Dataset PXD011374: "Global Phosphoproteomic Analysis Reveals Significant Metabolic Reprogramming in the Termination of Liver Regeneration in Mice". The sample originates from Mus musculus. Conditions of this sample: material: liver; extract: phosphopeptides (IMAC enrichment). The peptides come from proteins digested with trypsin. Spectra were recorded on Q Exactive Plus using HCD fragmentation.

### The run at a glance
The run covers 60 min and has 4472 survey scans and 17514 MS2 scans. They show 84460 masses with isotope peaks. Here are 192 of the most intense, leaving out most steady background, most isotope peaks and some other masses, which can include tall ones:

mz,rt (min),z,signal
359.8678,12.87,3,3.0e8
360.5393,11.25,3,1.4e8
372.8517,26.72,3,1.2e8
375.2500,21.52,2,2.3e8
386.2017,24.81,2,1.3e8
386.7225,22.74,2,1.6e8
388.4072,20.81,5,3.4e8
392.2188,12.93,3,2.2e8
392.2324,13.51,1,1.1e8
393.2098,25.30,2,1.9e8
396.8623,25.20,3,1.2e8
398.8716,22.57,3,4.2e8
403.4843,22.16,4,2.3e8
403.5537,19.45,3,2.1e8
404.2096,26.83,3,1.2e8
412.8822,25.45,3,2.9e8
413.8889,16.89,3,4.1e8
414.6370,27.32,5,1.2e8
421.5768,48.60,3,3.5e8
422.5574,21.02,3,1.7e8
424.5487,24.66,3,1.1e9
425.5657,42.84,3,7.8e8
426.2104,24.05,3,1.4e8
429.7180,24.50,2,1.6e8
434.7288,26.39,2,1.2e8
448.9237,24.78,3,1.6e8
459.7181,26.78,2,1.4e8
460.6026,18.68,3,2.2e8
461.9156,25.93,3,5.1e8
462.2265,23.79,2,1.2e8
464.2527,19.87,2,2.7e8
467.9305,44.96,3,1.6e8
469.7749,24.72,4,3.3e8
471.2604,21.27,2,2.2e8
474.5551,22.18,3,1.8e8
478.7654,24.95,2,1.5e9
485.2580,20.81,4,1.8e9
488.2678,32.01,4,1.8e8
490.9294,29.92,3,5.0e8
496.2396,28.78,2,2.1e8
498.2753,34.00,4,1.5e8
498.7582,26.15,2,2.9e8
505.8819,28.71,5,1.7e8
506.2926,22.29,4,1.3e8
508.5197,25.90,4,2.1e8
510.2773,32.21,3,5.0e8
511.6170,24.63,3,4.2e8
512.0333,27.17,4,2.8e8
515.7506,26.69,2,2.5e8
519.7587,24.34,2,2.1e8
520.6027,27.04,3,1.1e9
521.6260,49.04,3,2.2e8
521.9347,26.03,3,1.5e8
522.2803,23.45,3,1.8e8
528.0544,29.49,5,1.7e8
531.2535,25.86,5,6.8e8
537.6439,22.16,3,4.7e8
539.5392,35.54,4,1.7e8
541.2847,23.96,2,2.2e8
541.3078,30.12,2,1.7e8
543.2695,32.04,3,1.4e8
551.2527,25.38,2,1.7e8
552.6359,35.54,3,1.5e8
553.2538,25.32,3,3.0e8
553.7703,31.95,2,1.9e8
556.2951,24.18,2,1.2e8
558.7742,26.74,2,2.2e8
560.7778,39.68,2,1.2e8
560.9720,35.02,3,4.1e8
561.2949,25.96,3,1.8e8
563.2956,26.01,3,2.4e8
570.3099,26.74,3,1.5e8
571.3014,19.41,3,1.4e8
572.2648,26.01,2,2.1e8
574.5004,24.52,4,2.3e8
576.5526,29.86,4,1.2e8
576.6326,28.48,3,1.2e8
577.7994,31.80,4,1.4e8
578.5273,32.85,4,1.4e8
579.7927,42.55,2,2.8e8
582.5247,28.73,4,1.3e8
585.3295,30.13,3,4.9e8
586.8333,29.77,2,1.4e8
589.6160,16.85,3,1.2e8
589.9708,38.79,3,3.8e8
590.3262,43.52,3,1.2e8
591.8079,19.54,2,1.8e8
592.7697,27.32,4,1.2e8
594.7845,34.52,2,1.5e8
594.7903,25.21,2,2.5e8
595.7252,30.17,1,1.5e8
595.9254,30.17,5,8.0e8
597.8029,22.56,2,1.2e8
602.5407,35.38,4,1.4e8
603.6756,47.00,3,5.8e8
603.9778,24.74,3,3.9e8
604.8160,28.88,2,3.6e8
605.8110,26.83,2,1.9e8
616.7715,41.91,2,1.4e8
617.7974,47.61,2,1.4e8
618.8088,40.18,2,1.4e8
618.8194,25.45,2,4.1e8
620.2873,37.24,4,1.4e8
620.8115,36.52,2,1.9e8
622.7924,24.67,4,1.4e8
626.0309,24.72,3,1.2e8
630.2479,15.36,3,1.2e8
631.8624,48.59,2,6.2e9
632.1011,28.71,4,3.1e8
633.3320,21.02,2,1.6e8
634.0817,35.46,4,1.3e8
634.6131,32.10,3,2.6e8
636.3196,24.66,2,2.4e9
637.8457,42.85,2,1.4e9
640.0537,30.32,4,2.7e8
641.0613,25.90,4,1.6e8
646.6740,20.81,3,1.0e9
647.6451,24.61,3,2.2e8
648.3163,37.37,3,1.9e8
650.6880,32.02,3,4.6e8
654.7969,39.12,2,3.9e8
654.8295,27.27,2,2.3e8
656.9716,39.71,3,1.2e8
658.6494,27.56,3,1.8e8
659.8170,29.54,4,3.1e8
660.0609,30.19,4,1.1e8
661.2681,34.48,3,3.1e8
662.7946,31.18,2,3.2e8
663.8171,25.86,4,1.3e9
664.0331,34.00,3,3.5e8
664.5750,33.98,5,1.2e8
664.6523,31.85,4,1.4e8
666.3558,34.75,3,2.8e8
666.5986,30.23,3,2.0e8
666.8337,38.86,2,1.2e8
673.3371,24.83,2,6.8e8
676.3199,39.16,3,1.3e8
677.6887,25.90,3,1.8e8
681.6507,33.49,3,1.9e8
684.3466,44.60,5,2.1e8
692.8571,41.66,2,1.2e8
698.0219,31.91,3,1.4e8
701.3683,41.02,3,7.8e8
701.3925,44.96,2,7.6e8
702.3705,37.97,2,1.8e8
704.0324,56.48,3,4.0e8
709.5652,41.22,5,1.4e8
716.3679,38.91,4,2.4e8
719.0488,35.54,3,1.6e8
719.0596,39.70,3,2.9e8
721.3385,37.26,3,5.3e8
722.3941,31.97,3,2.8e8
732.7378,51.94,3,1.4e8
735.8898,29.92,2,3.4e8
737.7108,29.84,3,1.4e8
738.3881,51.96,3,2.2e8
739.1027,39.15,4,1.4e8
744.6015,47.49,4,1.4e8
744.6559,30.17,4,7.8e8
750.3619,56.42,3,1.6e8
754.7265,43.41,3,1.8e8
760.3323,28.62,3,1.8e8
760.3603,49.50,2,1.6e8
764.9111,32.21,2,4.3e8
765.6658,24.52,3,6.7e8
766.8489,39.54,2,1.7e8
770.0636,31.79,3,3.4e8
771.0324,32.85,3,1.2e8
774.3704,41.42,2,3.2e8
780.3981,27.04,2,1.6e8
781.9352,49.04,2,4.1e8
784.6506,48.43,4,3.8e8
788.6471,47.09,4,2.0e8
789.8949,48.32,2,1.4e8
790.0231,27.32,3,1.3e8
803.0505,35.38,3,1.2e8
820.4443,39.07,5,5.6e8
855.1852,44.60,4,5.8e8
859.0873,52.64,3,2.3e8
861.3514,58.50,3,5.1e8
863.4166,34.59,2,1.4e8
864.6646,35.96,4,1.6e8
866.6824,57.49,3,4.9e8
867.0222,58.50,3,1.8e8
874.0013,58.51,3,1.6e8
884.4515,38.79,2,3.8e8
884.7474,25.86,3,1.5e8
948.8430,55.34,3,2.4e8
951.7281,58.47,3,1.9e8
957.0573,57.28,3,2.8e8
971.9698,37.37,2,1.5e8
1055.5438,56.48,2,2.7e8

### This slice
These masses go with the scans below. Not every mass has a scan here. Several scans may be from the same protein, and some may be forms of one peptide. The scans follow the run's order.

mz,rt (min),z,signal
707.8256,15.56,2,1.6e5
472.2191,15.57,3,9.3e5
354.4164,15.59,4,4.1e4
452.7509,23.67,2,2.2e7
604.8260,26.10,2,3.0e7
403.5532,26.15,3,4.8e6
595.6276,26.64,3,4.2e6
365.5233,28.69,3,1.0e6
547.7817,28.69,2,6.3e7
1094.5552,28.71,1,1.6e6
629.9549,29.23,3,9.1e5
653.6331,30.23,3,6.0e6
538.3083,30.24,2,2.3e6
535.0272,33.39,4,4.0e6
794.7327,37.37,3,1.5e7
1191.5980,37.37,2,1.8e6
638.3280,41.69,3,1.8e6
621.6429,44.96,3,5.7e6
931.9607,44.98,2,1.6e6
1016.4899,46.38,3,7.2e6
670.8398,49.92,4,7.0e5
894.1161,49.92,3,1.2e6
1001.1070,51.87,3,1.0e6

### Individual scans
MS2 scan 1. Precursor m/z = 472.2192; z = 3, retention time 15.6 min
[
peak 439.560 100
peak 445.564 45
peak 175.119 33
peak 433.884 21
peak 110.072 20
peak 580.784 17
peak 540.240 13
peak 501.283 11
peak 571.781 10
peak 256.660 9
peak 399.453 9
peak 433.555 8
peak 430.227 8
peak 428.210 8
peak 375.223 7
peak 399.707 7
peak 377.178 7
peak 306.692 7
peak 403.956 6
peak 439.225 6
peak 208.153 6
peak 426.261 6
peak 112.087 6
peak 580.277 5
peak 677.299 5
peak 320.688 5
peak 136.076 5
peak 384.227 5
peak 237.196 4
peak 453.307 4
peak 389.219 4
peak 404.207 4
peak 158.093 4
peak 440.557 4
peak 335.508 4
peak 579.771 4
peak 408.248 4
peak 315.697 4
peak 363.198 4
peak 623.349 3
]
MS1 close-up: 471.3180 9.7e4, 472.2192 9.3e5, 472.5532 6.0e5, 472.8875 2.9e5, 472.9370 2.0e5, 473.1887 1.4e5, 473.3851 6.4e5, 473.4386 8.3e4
Ranked matches:
  (tmt)-RGS(ph)QHYSDR: 99%
Protein: Synaptotagmin-like protein 4 (Sytl4, Q9R0Q1)
Marked peaks: 175.12 y1+, 377.18 y3+, 540.24 y4+, 677.30 y5+, 158.09 y1-NH3+, 426.26 b2-NH3+, 256.66 b3-H3PO4++, 320.69 b4-H3PO4++, 389.22 b5-H3PO4++, 571.78 b8-H3PO4++, 439.56 precursor-H3PO4+++, 110.07 imm H, 112.09 imm R-NH3, 136.08 imm Y

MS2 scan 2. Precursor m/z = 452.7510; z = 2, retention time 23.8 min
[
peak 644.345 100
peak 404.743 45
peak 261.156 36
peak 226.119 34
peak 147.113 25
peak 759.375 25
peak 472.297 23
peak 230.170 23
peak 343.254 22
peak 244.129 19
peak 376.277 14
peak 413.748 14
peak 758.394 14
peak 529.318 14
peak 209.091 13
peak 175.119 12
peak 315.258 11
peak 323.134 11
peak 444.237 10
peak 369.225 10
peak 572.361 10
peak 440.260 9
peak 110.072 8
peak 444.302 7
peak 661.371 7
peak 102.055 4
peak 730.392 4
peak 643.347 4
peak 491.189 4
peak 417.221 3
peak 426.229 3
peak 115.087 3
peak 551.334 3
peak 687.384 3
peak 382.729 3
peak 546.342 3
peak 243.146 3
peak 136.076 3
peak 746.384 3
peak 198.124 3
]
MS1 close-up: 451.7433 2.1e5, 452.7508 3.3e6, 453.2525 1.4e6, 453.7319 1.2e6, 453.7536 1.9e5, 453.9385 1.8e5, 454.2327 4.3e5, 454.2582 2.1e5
Ranked matches: unidentified

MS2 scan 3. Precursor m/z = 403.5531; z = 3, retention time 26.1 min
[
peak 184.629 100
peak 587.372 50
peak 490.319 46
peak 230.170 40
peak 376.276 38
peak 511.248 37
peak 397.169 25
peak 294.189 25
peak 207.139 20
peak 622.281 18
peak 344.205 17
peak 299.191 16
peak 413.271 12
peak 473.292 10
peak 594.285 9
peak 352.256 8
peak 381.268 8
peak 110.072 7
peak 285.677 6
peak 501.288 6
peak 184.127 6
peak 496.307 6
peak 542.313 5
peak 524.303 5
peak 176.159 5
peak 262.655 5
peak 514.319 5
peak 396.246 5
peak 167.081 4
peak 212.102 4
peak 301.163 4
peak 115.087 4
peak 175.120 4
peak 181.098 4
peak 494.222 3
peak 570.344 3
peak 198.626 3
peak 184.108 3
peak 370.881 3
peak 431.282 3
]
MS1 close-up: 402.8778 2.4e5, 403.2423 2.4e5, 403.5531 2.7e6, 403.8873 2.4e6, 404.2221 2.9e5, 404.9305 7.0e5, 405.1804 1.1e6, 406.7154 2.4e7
Ranked matches:
  (tmt)-T(ph)NPPGGK(tmt): 85%
  anything else: 15%
Protein: Jupiter microtubule associated homolog 2 (Jpt2, Q6PGH2)
Marked peaks: 376.28 y1+, 490.32 y3+, 587.37 y4+, 294.19 y4++, 622.28 b3+, 473.29 y3-NH3+, 570.34 y4-NH3+, 285.68 y4-NH3++, 524.30 b3-H3PO4+, 594.29 a3+, 212.10 internal PGG, 230.17 intact tag

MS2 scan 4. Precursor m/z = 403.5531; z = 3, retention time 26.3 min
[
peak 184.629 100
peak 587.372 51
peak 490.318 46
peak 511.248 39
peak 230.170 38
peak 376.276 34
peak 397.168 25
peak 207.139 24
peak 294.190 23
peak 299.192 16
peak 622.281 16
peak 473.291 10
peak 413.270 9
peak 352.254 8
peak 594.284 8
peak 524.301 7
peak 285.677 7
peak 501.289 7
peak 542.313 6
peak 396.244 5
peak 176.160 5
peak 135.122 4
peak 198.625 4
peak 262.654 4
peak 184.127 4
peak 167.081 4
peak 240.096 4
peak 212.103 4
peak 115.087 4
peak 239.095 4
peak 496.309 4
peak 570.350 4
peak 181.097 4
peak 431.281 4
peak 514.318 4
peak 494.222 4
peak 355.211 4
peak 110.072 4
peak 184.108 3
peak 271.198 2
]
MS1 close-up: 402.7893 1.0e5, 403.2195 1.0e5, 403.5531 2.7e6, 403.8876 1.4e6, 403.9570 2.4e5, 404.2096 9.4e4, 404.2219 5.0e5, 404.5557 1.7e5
Same precursor as scan 3 and at about the same time. Recurring here: that scan's b3+, y1+, y3+, y4+ and y4++.
Ranked matches:
  (tmt)-T(ph)NPPGGK(tmt): 85%
  anything else: 15%
Protein: Jupiter microtubule associated homolog 2 (Jpt2, Q6PGH2)
Marked peaks: 376.28 y1+, 490.32 y3+, 587.37 y4+, 294.19 y4++, 622.28 b3+, 473.29 y3-NH3+, 570.35 y4-NH3+, 285.68 y4-NH3++, 524.30 b3-H3PO4+, 594.28 a3+, 212.10 internal PGG, 230.17 intact tag

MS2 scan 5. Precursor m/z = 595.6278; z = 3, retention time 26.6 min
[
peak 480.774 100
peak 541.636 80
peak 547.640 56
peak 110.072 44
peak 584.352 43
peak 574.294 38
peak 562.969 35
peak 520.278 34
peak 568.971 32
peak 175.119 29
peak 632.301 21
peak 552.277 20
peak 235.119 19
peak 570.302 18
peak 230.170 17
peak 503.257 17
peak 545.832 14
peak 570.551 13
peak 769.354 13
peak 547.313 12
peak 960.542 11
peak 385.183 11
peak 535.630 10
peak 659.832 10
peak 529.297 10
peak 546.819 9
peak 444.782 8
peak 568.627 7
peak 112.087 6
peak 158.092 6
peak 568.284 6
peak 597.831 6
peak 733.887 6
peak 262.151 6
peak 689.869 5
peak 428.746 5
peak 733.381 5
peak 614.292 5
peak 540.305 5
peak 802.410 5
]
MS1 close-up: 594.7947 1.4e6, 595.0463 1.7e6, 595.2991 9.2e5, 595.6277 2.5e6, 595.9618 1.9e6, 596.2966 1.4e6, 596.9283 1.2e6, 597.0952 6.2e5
Ranked matches:
  (tmt)-GSSM(ox)GVRNS(ph)PQALR: 55%
  anything else: 45%
Protein: Serine/threonine-protein kinase TAO1 (Taok1, Q5F2E8), if the peptide is right
Marked peaks: 175.12 y1+, 584.35 y5+, 158.09 y1-NH3+, 540.31 y10-H3PO4++, 552.28 b9-H3PO4++, 562.97 precursor-H3PO4+++, 574.29 precursor-CH4SO+++, 112.09 imm R-NH3, 230.17 intact tag

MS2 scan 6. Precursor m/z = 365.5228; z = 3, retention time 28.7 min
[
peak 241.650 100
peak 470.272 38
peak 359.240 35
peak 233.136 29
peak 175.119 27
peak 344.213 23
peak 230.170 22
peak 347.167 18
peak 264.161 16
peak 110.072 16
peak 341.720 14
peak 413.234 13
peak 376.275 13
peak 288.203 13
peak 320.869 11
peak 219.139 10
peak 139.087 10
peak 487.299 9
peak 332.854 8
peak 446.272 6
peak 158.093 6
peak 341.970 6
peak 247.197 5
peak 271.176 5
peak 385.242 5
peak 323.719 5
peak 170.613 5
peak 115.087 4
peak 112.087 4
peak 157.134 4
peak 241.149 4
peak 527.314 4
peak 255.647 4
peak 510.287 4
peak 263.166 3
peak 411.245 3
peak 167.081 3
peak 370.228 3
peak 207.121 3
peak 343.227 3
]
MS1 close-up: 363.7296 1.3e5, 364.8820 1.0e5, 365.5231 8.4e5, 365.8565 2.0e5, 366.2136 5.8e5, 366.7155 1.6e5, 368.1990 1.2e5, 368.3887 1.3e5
Ranked matches:
  (tmt)-NS(ph)PQALR: 99%
Protein: Serine/threonine-protein kinase TAO1 (Taok1, Q5F2E8)
Marked peaks: 175.12 y1+, 288.20 y2+, 359.24 y3+, 487.30 y4+, 344.21 b1+, 158.09 y1-NH3+, 271.18 y2-NH3+, 470.27 y4-NH3+, 413.23 b2-H3PO4+, 510.29 b3-H3PO4+, 112.09 imm R-NH3, 230.17 intact tag

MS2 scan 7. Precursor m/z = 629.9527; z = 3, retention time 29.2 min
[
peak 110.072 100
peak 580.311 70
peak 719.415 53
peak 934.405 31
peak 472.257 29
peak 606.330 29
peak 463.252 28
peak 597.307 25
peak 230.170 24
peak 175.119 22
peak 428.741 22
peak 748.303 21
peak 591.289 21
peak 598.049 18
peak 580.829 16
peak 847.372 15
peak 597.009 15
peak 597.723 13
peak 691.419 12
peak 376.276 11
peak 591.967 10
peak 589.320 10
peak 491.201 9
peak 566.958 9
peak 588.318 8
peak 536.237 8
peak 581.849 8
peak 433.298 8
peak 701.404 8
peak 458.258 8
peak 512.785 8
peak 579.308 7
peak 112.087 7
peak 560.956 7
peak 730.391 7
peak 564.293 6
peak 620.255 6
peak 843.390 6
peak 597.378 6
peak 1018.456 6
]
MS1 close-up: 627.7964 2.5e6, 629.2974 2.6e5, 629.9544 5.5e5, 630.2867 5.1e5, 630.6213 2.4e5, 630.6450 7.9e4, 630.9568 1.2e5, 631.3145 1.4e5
Ranked matches:
  (tmt)-TSTSLHSVQESC(cam)S(ph)R: 55%
  (tmt)-TSTSLHSVQES(ph)C(cam)SR: 40%
The doubt is over which residue is modified.
Protein: a variant or close relative of Transient receptor potential cation channel subfamily M member 7 (Trpm7, Q923J1)
Marked peaks (first sequence): 175.12 y1+, 606.33 b4+, 719.42 b5+, 428.74 b6++, 472.26 b7++, 491.20 y4-H3PO4+, 748.30 y6-H3PO4+, 847.37 y7-H3PO4+, 934.41 y8-H3PO4+, 536.24 y9-H3PO4++, 588.32 b4-H2O+, 701.40 b5-H2O+, 463.25 b7-H2O++, 512.79 b8-H2O++, 691.42 a5+, 110.07 imm H, 112.09 imm R-NH3, 230.17 intact tag

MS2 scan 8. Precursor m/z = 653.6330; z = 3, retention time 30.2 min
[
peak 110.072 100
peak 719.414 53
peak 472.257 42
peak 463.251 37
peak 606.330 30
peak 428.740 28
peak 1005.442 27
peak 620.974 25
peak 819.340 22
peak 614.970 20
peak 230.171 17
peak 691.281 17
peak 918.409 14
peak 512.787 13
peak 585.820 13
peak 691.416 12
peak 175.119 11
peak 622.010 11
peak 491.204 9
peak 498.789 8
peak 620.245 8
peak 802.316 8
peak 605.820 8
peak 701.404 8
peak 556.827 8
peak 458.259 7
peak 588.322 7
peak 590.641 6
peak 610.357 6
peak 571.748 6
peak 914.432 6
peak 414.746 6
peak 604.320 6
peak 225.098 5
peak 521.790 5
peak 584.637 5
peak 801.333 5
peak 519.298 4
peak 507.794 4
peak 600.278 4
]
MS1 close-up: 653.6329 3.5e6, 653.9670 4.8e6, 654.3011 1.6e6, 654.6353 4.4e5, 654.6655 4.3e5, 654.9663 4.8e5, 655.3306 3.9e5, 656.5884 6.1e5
Ranked matches:
  (tmt)-TSTSLHSVQAESC(cam)S(ph)R: 50%
  (tmt)-TSTSLHSVQAES(ph)C(cam)SR: 50%
The doubt is over which residue is modified.
Protein: Transient receptor potential cation channel subfamily M member 7 (Trpm7, Q923J1)
Marked peaks (first sequence): 175.12 y1+, 519.30 b3+, 606.33 b4+, 719.41 b5+, 428.74 b6++, 472.26 b7++, 521.79 b8++, 585.82 b9++, 491.20 y4-H3PO4+, 620.25 y5-H3PO4+, 691.28 y6-H3PO4+, 819.34 y7-H3PO4+, 918.41 y8-H3PO4+, 1005.44 y9-H3PO4+, 588.32 b4-H2O+, 701.40 b5-H2O+, 463.25 b7-H2O++, 512.79 b8-H2O++, 691.42 a5+, 620.97 precursor-H3PO4+++, 225.10 internal HS, 110.07 imm H, 230.17 intact tag

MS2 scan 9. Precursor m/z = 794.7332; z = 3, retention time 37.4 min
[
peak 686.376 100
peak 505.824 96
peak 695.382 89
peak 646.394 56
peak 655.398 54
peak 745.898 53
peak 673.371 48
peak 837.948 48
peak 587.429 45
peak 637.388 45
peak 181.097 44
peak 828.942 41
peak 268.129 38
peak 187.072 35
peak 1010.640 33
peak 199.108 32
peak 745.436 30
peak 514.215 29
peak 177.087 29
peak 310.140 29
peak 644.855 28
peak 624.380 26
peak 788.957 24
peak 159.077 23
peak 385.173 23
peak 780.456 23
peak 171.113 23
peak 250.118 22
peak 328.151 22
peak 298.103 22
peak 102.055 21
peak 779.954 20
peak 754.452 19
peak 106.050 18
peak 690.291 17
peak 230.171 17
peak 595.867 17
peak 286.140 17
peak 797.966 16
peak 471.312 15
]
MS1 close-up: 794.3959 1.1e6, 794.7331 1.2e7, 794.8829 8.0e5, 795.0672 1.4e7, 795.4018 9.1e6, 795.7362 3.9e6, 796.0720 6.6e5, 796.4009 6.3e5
Ranked matches:
  (tmt)-K(tmt)PASVS(ph)PTTPTSPTEGEAS: 85%
  anything else: 15%
Protein: Cytoplasmic dynein 1 light intermediate chain 1 (Dync1li1, Q8R1Q8)
Marked peaks: 106.05 y1+, 177.09 y2+, 690.29 y7+, 587.43 b1+, 471.31 b5++, 159.08 y2-H2O+, 1010.64 b6-H3PO4+, 505.82 b6-H3PO4++, 644.86 b8-H2O++, 655.40 b9-H3PO4++, 695.38 b9-H2O++, 754.45 b11-H3PO4++, 797.97 b12-H3PO4++, 837.95 b12-H2O++, 268.13 internal PTS-H2O, 286.14 internal PTS, 310.14 internal PTE-H2O, 328.15 internal PTE, 385.17 internal PTEG, 514.22 internal PTEGE, 102.06 imm E, 230.17 intact tag

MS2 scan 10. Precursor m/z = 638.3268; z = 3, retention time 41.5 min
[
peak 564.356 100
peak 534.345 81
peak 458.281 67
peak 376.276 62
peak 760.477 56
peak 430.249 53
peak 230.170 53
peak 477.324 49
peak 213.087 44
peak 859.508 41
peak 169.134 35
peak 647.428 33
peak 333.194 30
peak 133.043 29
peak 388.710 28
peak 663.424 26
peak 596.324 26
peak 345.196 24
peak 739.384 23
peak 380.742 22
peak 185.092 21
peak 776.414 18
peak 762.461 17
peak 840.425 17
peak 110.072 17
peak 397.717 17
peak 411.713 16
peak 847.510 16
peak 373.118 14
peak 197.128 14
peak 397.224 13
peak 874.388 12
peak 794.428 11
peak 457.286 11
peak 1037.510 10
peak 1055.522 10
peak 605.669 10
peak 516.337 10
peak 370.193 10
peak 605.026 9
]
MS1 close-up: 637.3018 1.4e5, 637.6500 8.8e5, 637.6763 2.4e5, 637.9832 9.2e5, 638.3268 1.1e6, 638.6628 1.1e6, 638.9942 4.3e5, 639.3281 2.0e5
Ranked matches:
  (tmt)-DIPS(ph)DTQSPVSTK(tmt): 98%
Protein: Myb-binding protein 1A (Mybbp1a, Q7TPV4)
Marked peaks: 376.28 y1+, 477.32 y2+, 564.36 y3+, 663.42 y4+, 760.48 y5+, 380.74 y5++, 847.51 y6+, 596.32 y9++, 345.20 b1+, 458.28 b2+, 739.38 b5-H3PO4+, 840.43 b6-H3PO4+, 1055.52 b8-H3PO4+, 605.67 precursor-H3PO4+++, 169.13 internal PV-CO, 185.09 internal SP, 197.13 internal PV, 230.17 intact tag

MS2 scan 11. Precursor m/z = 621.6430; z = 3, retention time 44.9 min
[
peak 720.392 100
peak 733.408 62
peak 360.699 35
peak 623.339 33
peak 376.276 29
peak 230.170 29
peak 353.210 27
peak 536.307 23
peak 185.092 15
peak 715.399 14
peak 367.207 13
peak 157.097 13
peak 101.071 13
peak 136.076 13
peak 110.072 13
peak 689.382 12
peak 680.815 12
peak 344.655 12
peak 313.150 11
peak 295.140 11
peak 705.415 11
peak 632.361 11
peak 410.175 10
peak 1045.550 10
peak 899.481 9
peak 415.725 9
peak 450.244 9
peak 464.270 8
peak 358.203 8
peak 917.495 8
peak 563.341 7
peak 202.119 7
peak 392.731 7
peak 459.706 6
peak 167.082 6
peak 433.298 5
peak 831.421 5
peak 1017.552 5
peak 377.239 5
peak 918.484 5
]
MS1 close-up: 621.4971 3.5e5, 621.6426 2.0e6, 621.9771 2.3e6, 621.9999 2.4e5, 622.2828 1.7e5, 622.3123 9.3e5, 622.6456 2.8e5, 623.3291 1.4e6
Ranked matches:
  (tmt)-FSVS(ph)TPSQPSC(cam)K(tmt): 60%
  (tmt)-FSVST(ph)PSQPSC(cam)K(tmt): 35%
The doubt is over which residue is modified.
Protein: Transient receptor potential cation channel subfamily M member 7 (Trpm7, Q923J1)
Marked peaks (first sequence): 376.28 y1+, 536.31 y2+, 623.34 y3+, 720.39 y4+, 360.70 y4++, 377.24 b1+, 464.27 b2+, 563.34 b3+, 831.42 y5-NH3+, 415.73 y5-H2O++, 632.36 b4-H3PO4+, 733.41 b5-H3PO4+, 917.50 b7-H3PO4+, 1045.55 b8-H3PO4+, 157.10 internal PS-CO, 167.08 internal PS-H2O, 185.09 internal PS, 295.14 internal PSQ-H2O, 313.15 internal PSQ, 101.07 imm Q, 230.17 intact tag

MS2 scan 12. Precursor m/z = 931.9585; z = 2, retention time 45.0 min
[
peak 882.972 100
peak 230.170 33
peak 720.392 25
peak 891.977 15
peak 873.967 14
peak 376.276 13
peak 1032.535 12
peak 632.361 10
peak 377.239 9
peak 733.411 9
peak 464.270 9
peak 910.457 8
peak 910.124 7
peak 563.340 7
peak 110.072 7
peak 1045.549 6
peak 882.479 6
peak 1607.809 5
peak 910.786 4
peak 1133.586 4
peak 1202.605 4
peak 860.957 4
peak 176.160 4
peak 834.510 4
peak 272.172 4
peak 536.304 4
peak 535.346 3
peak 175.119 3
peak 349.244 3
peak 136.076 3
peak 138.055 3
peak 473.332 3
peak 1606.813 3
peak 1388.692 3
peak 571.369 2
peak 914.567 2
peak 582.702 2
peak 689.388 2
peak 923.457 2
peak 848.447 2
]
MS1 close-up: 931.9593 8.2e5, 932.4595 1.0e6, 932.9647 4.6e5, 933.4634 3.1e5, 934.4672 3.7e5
Ranked matches:
  (tmt)-FSVS(ph)TPSQPSC(cam)K(tmt): 95%
Protein: Transient receptor potential cation channel subfamily M member 7 (Trpm7, Q923J1)
Marked peaks: 376.28 y1+, 536.30 y2+, 720.39 y4+, 848.45 y5+, 1032.54 y7+, 1133.59 y8+, 377.24 b1+, 464.27 b2+, 563.34 b3+, 1202.61 y9-H3PO4+, 1388.69 y11-H3PO4+, 632.36 b4-H3PO4+, 733.41 b5-H3PO4+, 1045.55 b8-H3PO4+, 349.24 a1+, 535.35 a3+, 882.97 precursor-H3PO4++, 230.17 intact tag

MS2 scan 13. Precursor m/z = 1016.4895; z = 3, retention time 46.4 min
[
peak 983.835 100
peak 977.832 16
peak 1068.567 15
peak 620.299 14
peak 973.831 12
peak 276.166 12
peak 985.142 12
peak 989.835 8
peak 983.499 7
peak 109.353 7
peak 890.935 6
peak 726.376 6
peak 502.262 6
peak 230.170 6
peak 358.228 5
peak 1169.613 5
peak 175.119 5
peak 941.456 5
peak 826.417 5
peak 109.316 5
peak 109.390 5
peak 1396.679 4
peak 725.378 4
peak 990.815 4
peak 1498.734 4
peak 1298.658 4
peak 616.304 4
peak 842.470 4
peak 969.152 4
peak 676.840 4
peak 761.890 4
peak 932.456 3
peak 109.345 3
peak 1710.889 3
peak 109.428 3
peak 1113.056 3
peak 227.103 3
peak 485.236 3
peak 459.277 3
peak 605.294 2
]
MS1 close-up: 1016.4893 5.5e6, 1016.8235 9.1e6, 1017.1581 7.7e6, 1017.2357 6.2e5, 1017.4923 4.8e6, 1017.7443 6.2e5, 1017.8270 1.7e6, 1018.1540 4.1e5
Ranked matches:
  (tmt)-QTHESSRS(ph)DLVAEETPELLNPETR: 35%
  (tmt)-QTHESS(ph)RSDLVAEETPELLNPETR: 30%
  (tmt)-QTHES(ph)SRSDLVAEETPELLNPETR: 30%
The doubt is over which residue is modified.
Protein: Zinc transporter ZIP4 (Slc39a4, Q78IQ7)
Marked peaks (first sequence): 175.12 y1+, 276.17 y2+, 502.26 y4+, 616.30 y5+, 842.47 y7+, 1068.57 y9+, 1169.61 y10+, 1298.66 y11+, 1498.73 y13+, 1710.89 y15+, 358.23 b1+, 459.28 b2+, 725.38 b4+, 485.24 y4-NH3+, 1113.06 y20-H3PO4++, 620.30 b9-H3PO4++, 676.84 b10-H3PO4++, 726.38 b11-H3PO4++, 761.89 b12-H3PO4++, 826.42 b13-H3PO4++, 890.94 b14-H3PO4++, 941.46 b15-H3PO4++, 983.84 precursor-H3PO4+++, 227.10 internal PE, 230.17 intact tag

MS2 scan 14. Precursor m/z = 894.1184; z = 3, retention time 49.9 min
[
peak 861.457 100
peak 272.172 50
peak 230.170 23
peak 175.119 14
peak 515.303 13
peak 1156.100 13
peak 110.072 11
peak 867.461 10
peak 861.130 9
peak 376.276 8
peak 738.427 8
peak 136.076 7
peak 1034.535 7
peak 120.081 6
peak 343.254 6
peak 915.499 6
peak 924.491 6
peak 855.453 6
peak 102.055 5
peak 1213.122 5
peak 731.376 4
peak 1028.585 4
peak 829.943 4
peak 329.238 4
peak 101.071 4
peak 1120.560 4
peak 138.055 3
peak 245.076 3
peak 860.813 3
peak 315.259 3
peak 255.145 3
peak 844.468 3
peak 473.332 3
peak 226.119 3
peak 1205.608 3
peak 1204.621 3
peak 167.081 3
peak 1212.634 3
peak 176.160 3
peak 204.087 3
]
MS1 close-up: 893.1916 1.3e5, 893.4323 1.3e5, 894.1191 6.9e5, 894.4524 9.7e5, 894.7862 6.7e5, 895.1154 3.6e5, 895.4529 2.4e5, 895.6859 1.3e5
Ranked matches:
  (tmt)-LGDSELALVC(cam)SQRPASLSQS(ph)PR: 85%
  anything else: 15%
Protein: WD repeat-containing protein 91 (Wdr91, Q7TMQ7)
Marked peaks: 175.12 y1+, 272.17 y2+, 343.25 b1+, 515.30 b3+, 731.38 b5+, 844.47 b6+, 915.50 b7+, 1028.59 b8+, 829.94 b13++, 255.15 y2-NH3+, 924.49 y9-H3PO4+, 1034.54 y19-H3PO4++, 1120.56 y21-H3PO4++, 1156.10 b20-H3PO4++, 1204.62 b21-H3PO4++, 315.26 a1+, 861.46 precursor-H3PO4+++, 101.07 imm Q, 102.06 imm E, 230.17 intact tag

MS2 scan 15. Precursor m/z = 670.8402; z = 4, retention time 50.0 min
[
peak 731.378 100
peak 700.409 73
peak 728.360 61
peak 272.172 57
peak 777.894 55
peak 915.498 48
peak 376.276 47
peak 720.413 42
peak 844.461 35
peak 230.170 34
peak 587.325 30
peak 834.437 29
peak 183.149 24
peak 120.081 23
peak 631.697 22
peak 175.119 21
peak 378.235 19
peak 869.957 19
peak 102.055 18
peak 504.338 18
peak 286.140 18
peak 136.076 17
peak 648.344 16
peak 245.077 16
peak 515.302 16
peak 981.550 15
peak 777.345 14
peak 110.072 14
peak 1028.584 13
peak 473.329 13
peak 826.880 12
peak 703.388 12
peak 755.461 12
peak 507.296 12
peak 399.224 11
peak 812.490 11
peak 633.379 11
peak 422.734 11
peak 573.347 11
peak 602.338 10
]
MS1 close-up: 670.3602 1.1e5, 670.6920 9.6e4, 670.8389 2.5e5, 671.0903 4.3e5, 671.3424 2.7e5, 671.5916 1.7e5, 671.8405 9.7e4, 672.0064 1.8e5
The same neutral mass as scan 14, in a different charge state and at about the same time. The peaks in common include that scan's b3+, b5+, b6+, b7+, b8+, y1+ and y2+.
Ranked matches:
  (tmt)-LGDSELALVC(cam)SQRPASLSQS(ph)PR: 70%
  (tmt)-LGDSELALVC(cam)SQRPASLS(ph)QSPR: 10%
  (tmt)-LGDSELALVC(cam)SQRPAS(ph)LSQSPR: 5%
The doubt is over which residue is modified.
Protein: WD repeat-containing protein 91 (Wdr91, Q7TMQ7)
Marked peaks (first sequence): 175.12 y1+, 272.17 y2+, 777.35 y13++, 826.88 y14++, 515.30 b3+, 602.34 b4+, 731.38 b5+, 844.46 b6+, 915.50 b7+, 1028.58 b8+, 648.34 y12-H3PO4++, 728.36 y13-H3PO4++, 777.89 y14-H3PO4++, 834.44 y15-H3PO4++, 869.96 b14-NH3++, 102.06 imm E, 230.17 intact tag

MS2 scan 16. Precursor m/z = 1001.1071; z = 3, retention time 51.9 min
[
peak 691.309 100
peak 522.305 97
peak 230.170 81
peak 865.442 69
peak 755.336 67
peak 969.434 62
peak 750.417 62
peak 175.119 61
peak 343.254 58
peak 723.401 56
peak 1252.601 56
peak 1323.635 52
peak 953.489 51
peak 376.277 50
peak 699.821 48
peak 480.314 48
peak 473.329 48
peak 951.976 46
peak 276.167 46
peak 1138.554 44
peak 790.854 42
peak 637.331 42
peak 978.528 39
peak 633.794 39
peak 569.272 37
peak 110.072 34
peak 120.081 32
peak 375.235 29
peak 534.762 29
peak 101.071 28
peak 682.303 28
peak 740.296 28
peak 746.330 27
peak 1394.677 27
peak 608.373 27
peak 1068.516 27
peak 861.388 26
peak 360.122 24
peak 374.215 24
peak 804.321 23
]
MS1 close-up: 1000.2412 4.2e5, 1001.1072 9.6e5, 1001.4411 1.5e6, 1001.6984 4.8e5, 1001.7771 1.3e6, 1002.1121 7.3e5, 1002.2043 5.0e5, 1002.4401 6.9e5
Ranked matches:
  (tmt)-LHGADTEDS(ph)EDQAANC(cam)LDLDFVTR: 99%
Protein: Myb-binding protein 1A (Mybbp1a, Q7TPV4)
Marked peaks: 175.12 y1+, 276.17 y2+, 375.24 y3+, 522.31 y4+, 637.33 y5+, 750.42 y6+, 865.44 y7+, 978.53 y8+, 1138.55 y9+, 1252.60 y10+, 1323.64 y11+, 1394.68 y12+, 343.25 b1+, 480.31 b2+, 608.37 b4+, 723.40 b5+, 953.49 b7+, 1068.52 b8+, 534.76 b8++, 740.30 b11++, 804.32 b12++, 569.27 b9-H3PO4++, 633.79 b10-H3PO4++, 691.31 b11-H3PO4++, 755.34 b12-H3PO4++, 790.85 b13-H3PO4++, 101.07 imm Q, 110.07 imm H, 120.08 imm F, 230.17 intact tag

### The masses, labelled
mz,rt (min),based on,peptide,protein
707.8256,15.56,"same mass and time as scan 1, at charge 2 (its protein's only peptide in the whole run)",(tmt)-RGS(ph)QHYSDR,Sytl4 (rests on one peptide)
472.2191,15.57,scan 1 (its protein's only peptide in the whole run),(tmt)-RGS(ph)QHYSDR,Sytl4 (rests on one peptide)
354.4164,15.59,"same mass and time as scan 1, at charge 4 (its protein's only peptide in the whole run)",(tmt)-RGS(ph)QHYSDR,Sytl4 (rests on one peptide)
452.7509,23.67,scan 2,unassigned,-
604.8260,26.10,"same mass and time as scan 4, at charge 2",(tmt)-T(ph)NPPGGK(tmt),Jpt2
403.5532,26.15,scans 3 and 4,(tmt)-T(ph)NPPGGK(tmt),Jpt2
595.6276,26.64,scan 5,(tmt)-GSSM(ox)GVRNS(ph)PQALR (uncertain),"Taok1, if the peptide is right"
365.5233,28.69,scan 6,(tmt)-NS(ph)PQALR,Taok1
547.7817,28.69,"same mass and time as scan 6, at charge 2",(tmt)-NS(ph)PQALR,Taok1
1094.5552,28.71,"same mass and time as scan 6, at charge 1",(tmt)-NS(ph)PQALR,Taok1
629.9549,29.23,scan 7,(tmt)-TSTSLHSVQESC(cam)S(ph)R (site uncertain),a variant or close relative of Trpm7
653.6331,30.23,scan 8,(tmt)-TSTSLHSVQAESC(cam)S(ph)R (site uncertain),Trpm7
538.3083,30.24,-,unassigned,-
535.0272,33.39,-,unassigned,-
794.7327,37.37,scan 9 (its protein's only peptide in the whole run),(tmt)-K(tmt)PASVS(ph)PTTPTSPTEGEAS,Dync1li1 (rests on one peptide)
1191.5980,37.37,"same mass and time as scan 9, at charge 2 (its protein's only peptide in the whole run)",(tmt)-K(tmt)PASVS(ph)PTTPTSPTEGEAS,Dync1li1 (rests on one peptide)
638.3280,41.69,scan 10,(tmt)-DIPS(ph)DTQSPVSTK(tmt),Mybbp1a
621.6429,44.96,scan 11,(tmt)-FSVS(ph)TPSQPSC(cam)K(tmt) (site uncertain),Trpm7
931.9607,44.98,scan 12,(tmt)-FSVS(ph)TPSQPSC(cam)K(tmt),Trpm7
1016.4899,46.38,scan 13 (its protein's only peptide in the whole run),(tmt)-QTHESSRS(ph)DLVAEETPELLNPETR (site uncertain),Slc39a4 (rests on one peptide)
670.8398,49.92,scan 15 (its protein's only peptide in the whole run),(tmt)-LGDSELALVC(cam)SQRPASLSQS(ph)PR (site uncertain),Wdr91 (rests on one peptide)
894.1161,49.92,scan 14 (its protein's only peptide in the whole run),(tmt)-LGDSELALVC(cam)SQRPASLSQS(ph)PR,Wdr91 (rests on one peptide)
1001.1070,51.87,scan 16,(tmt)-LHGADTEDS(ph)EDQAANC(cam)LDLDFVTR,Mybbp1a

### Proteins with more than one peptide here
- Scans 7, 8, 11 and 12: 3 peptides of Transient receptor potential cation channel subfamily M member 7 (Trpm7, Q923J1) or of its close relatives.
- Scans 10 and 16: 2 peptides of Myb-binding protein 1A (Mybbp1a, Q7TPV4). These scans cover residues 948-971 and 1157-1169 of its 1344 residues.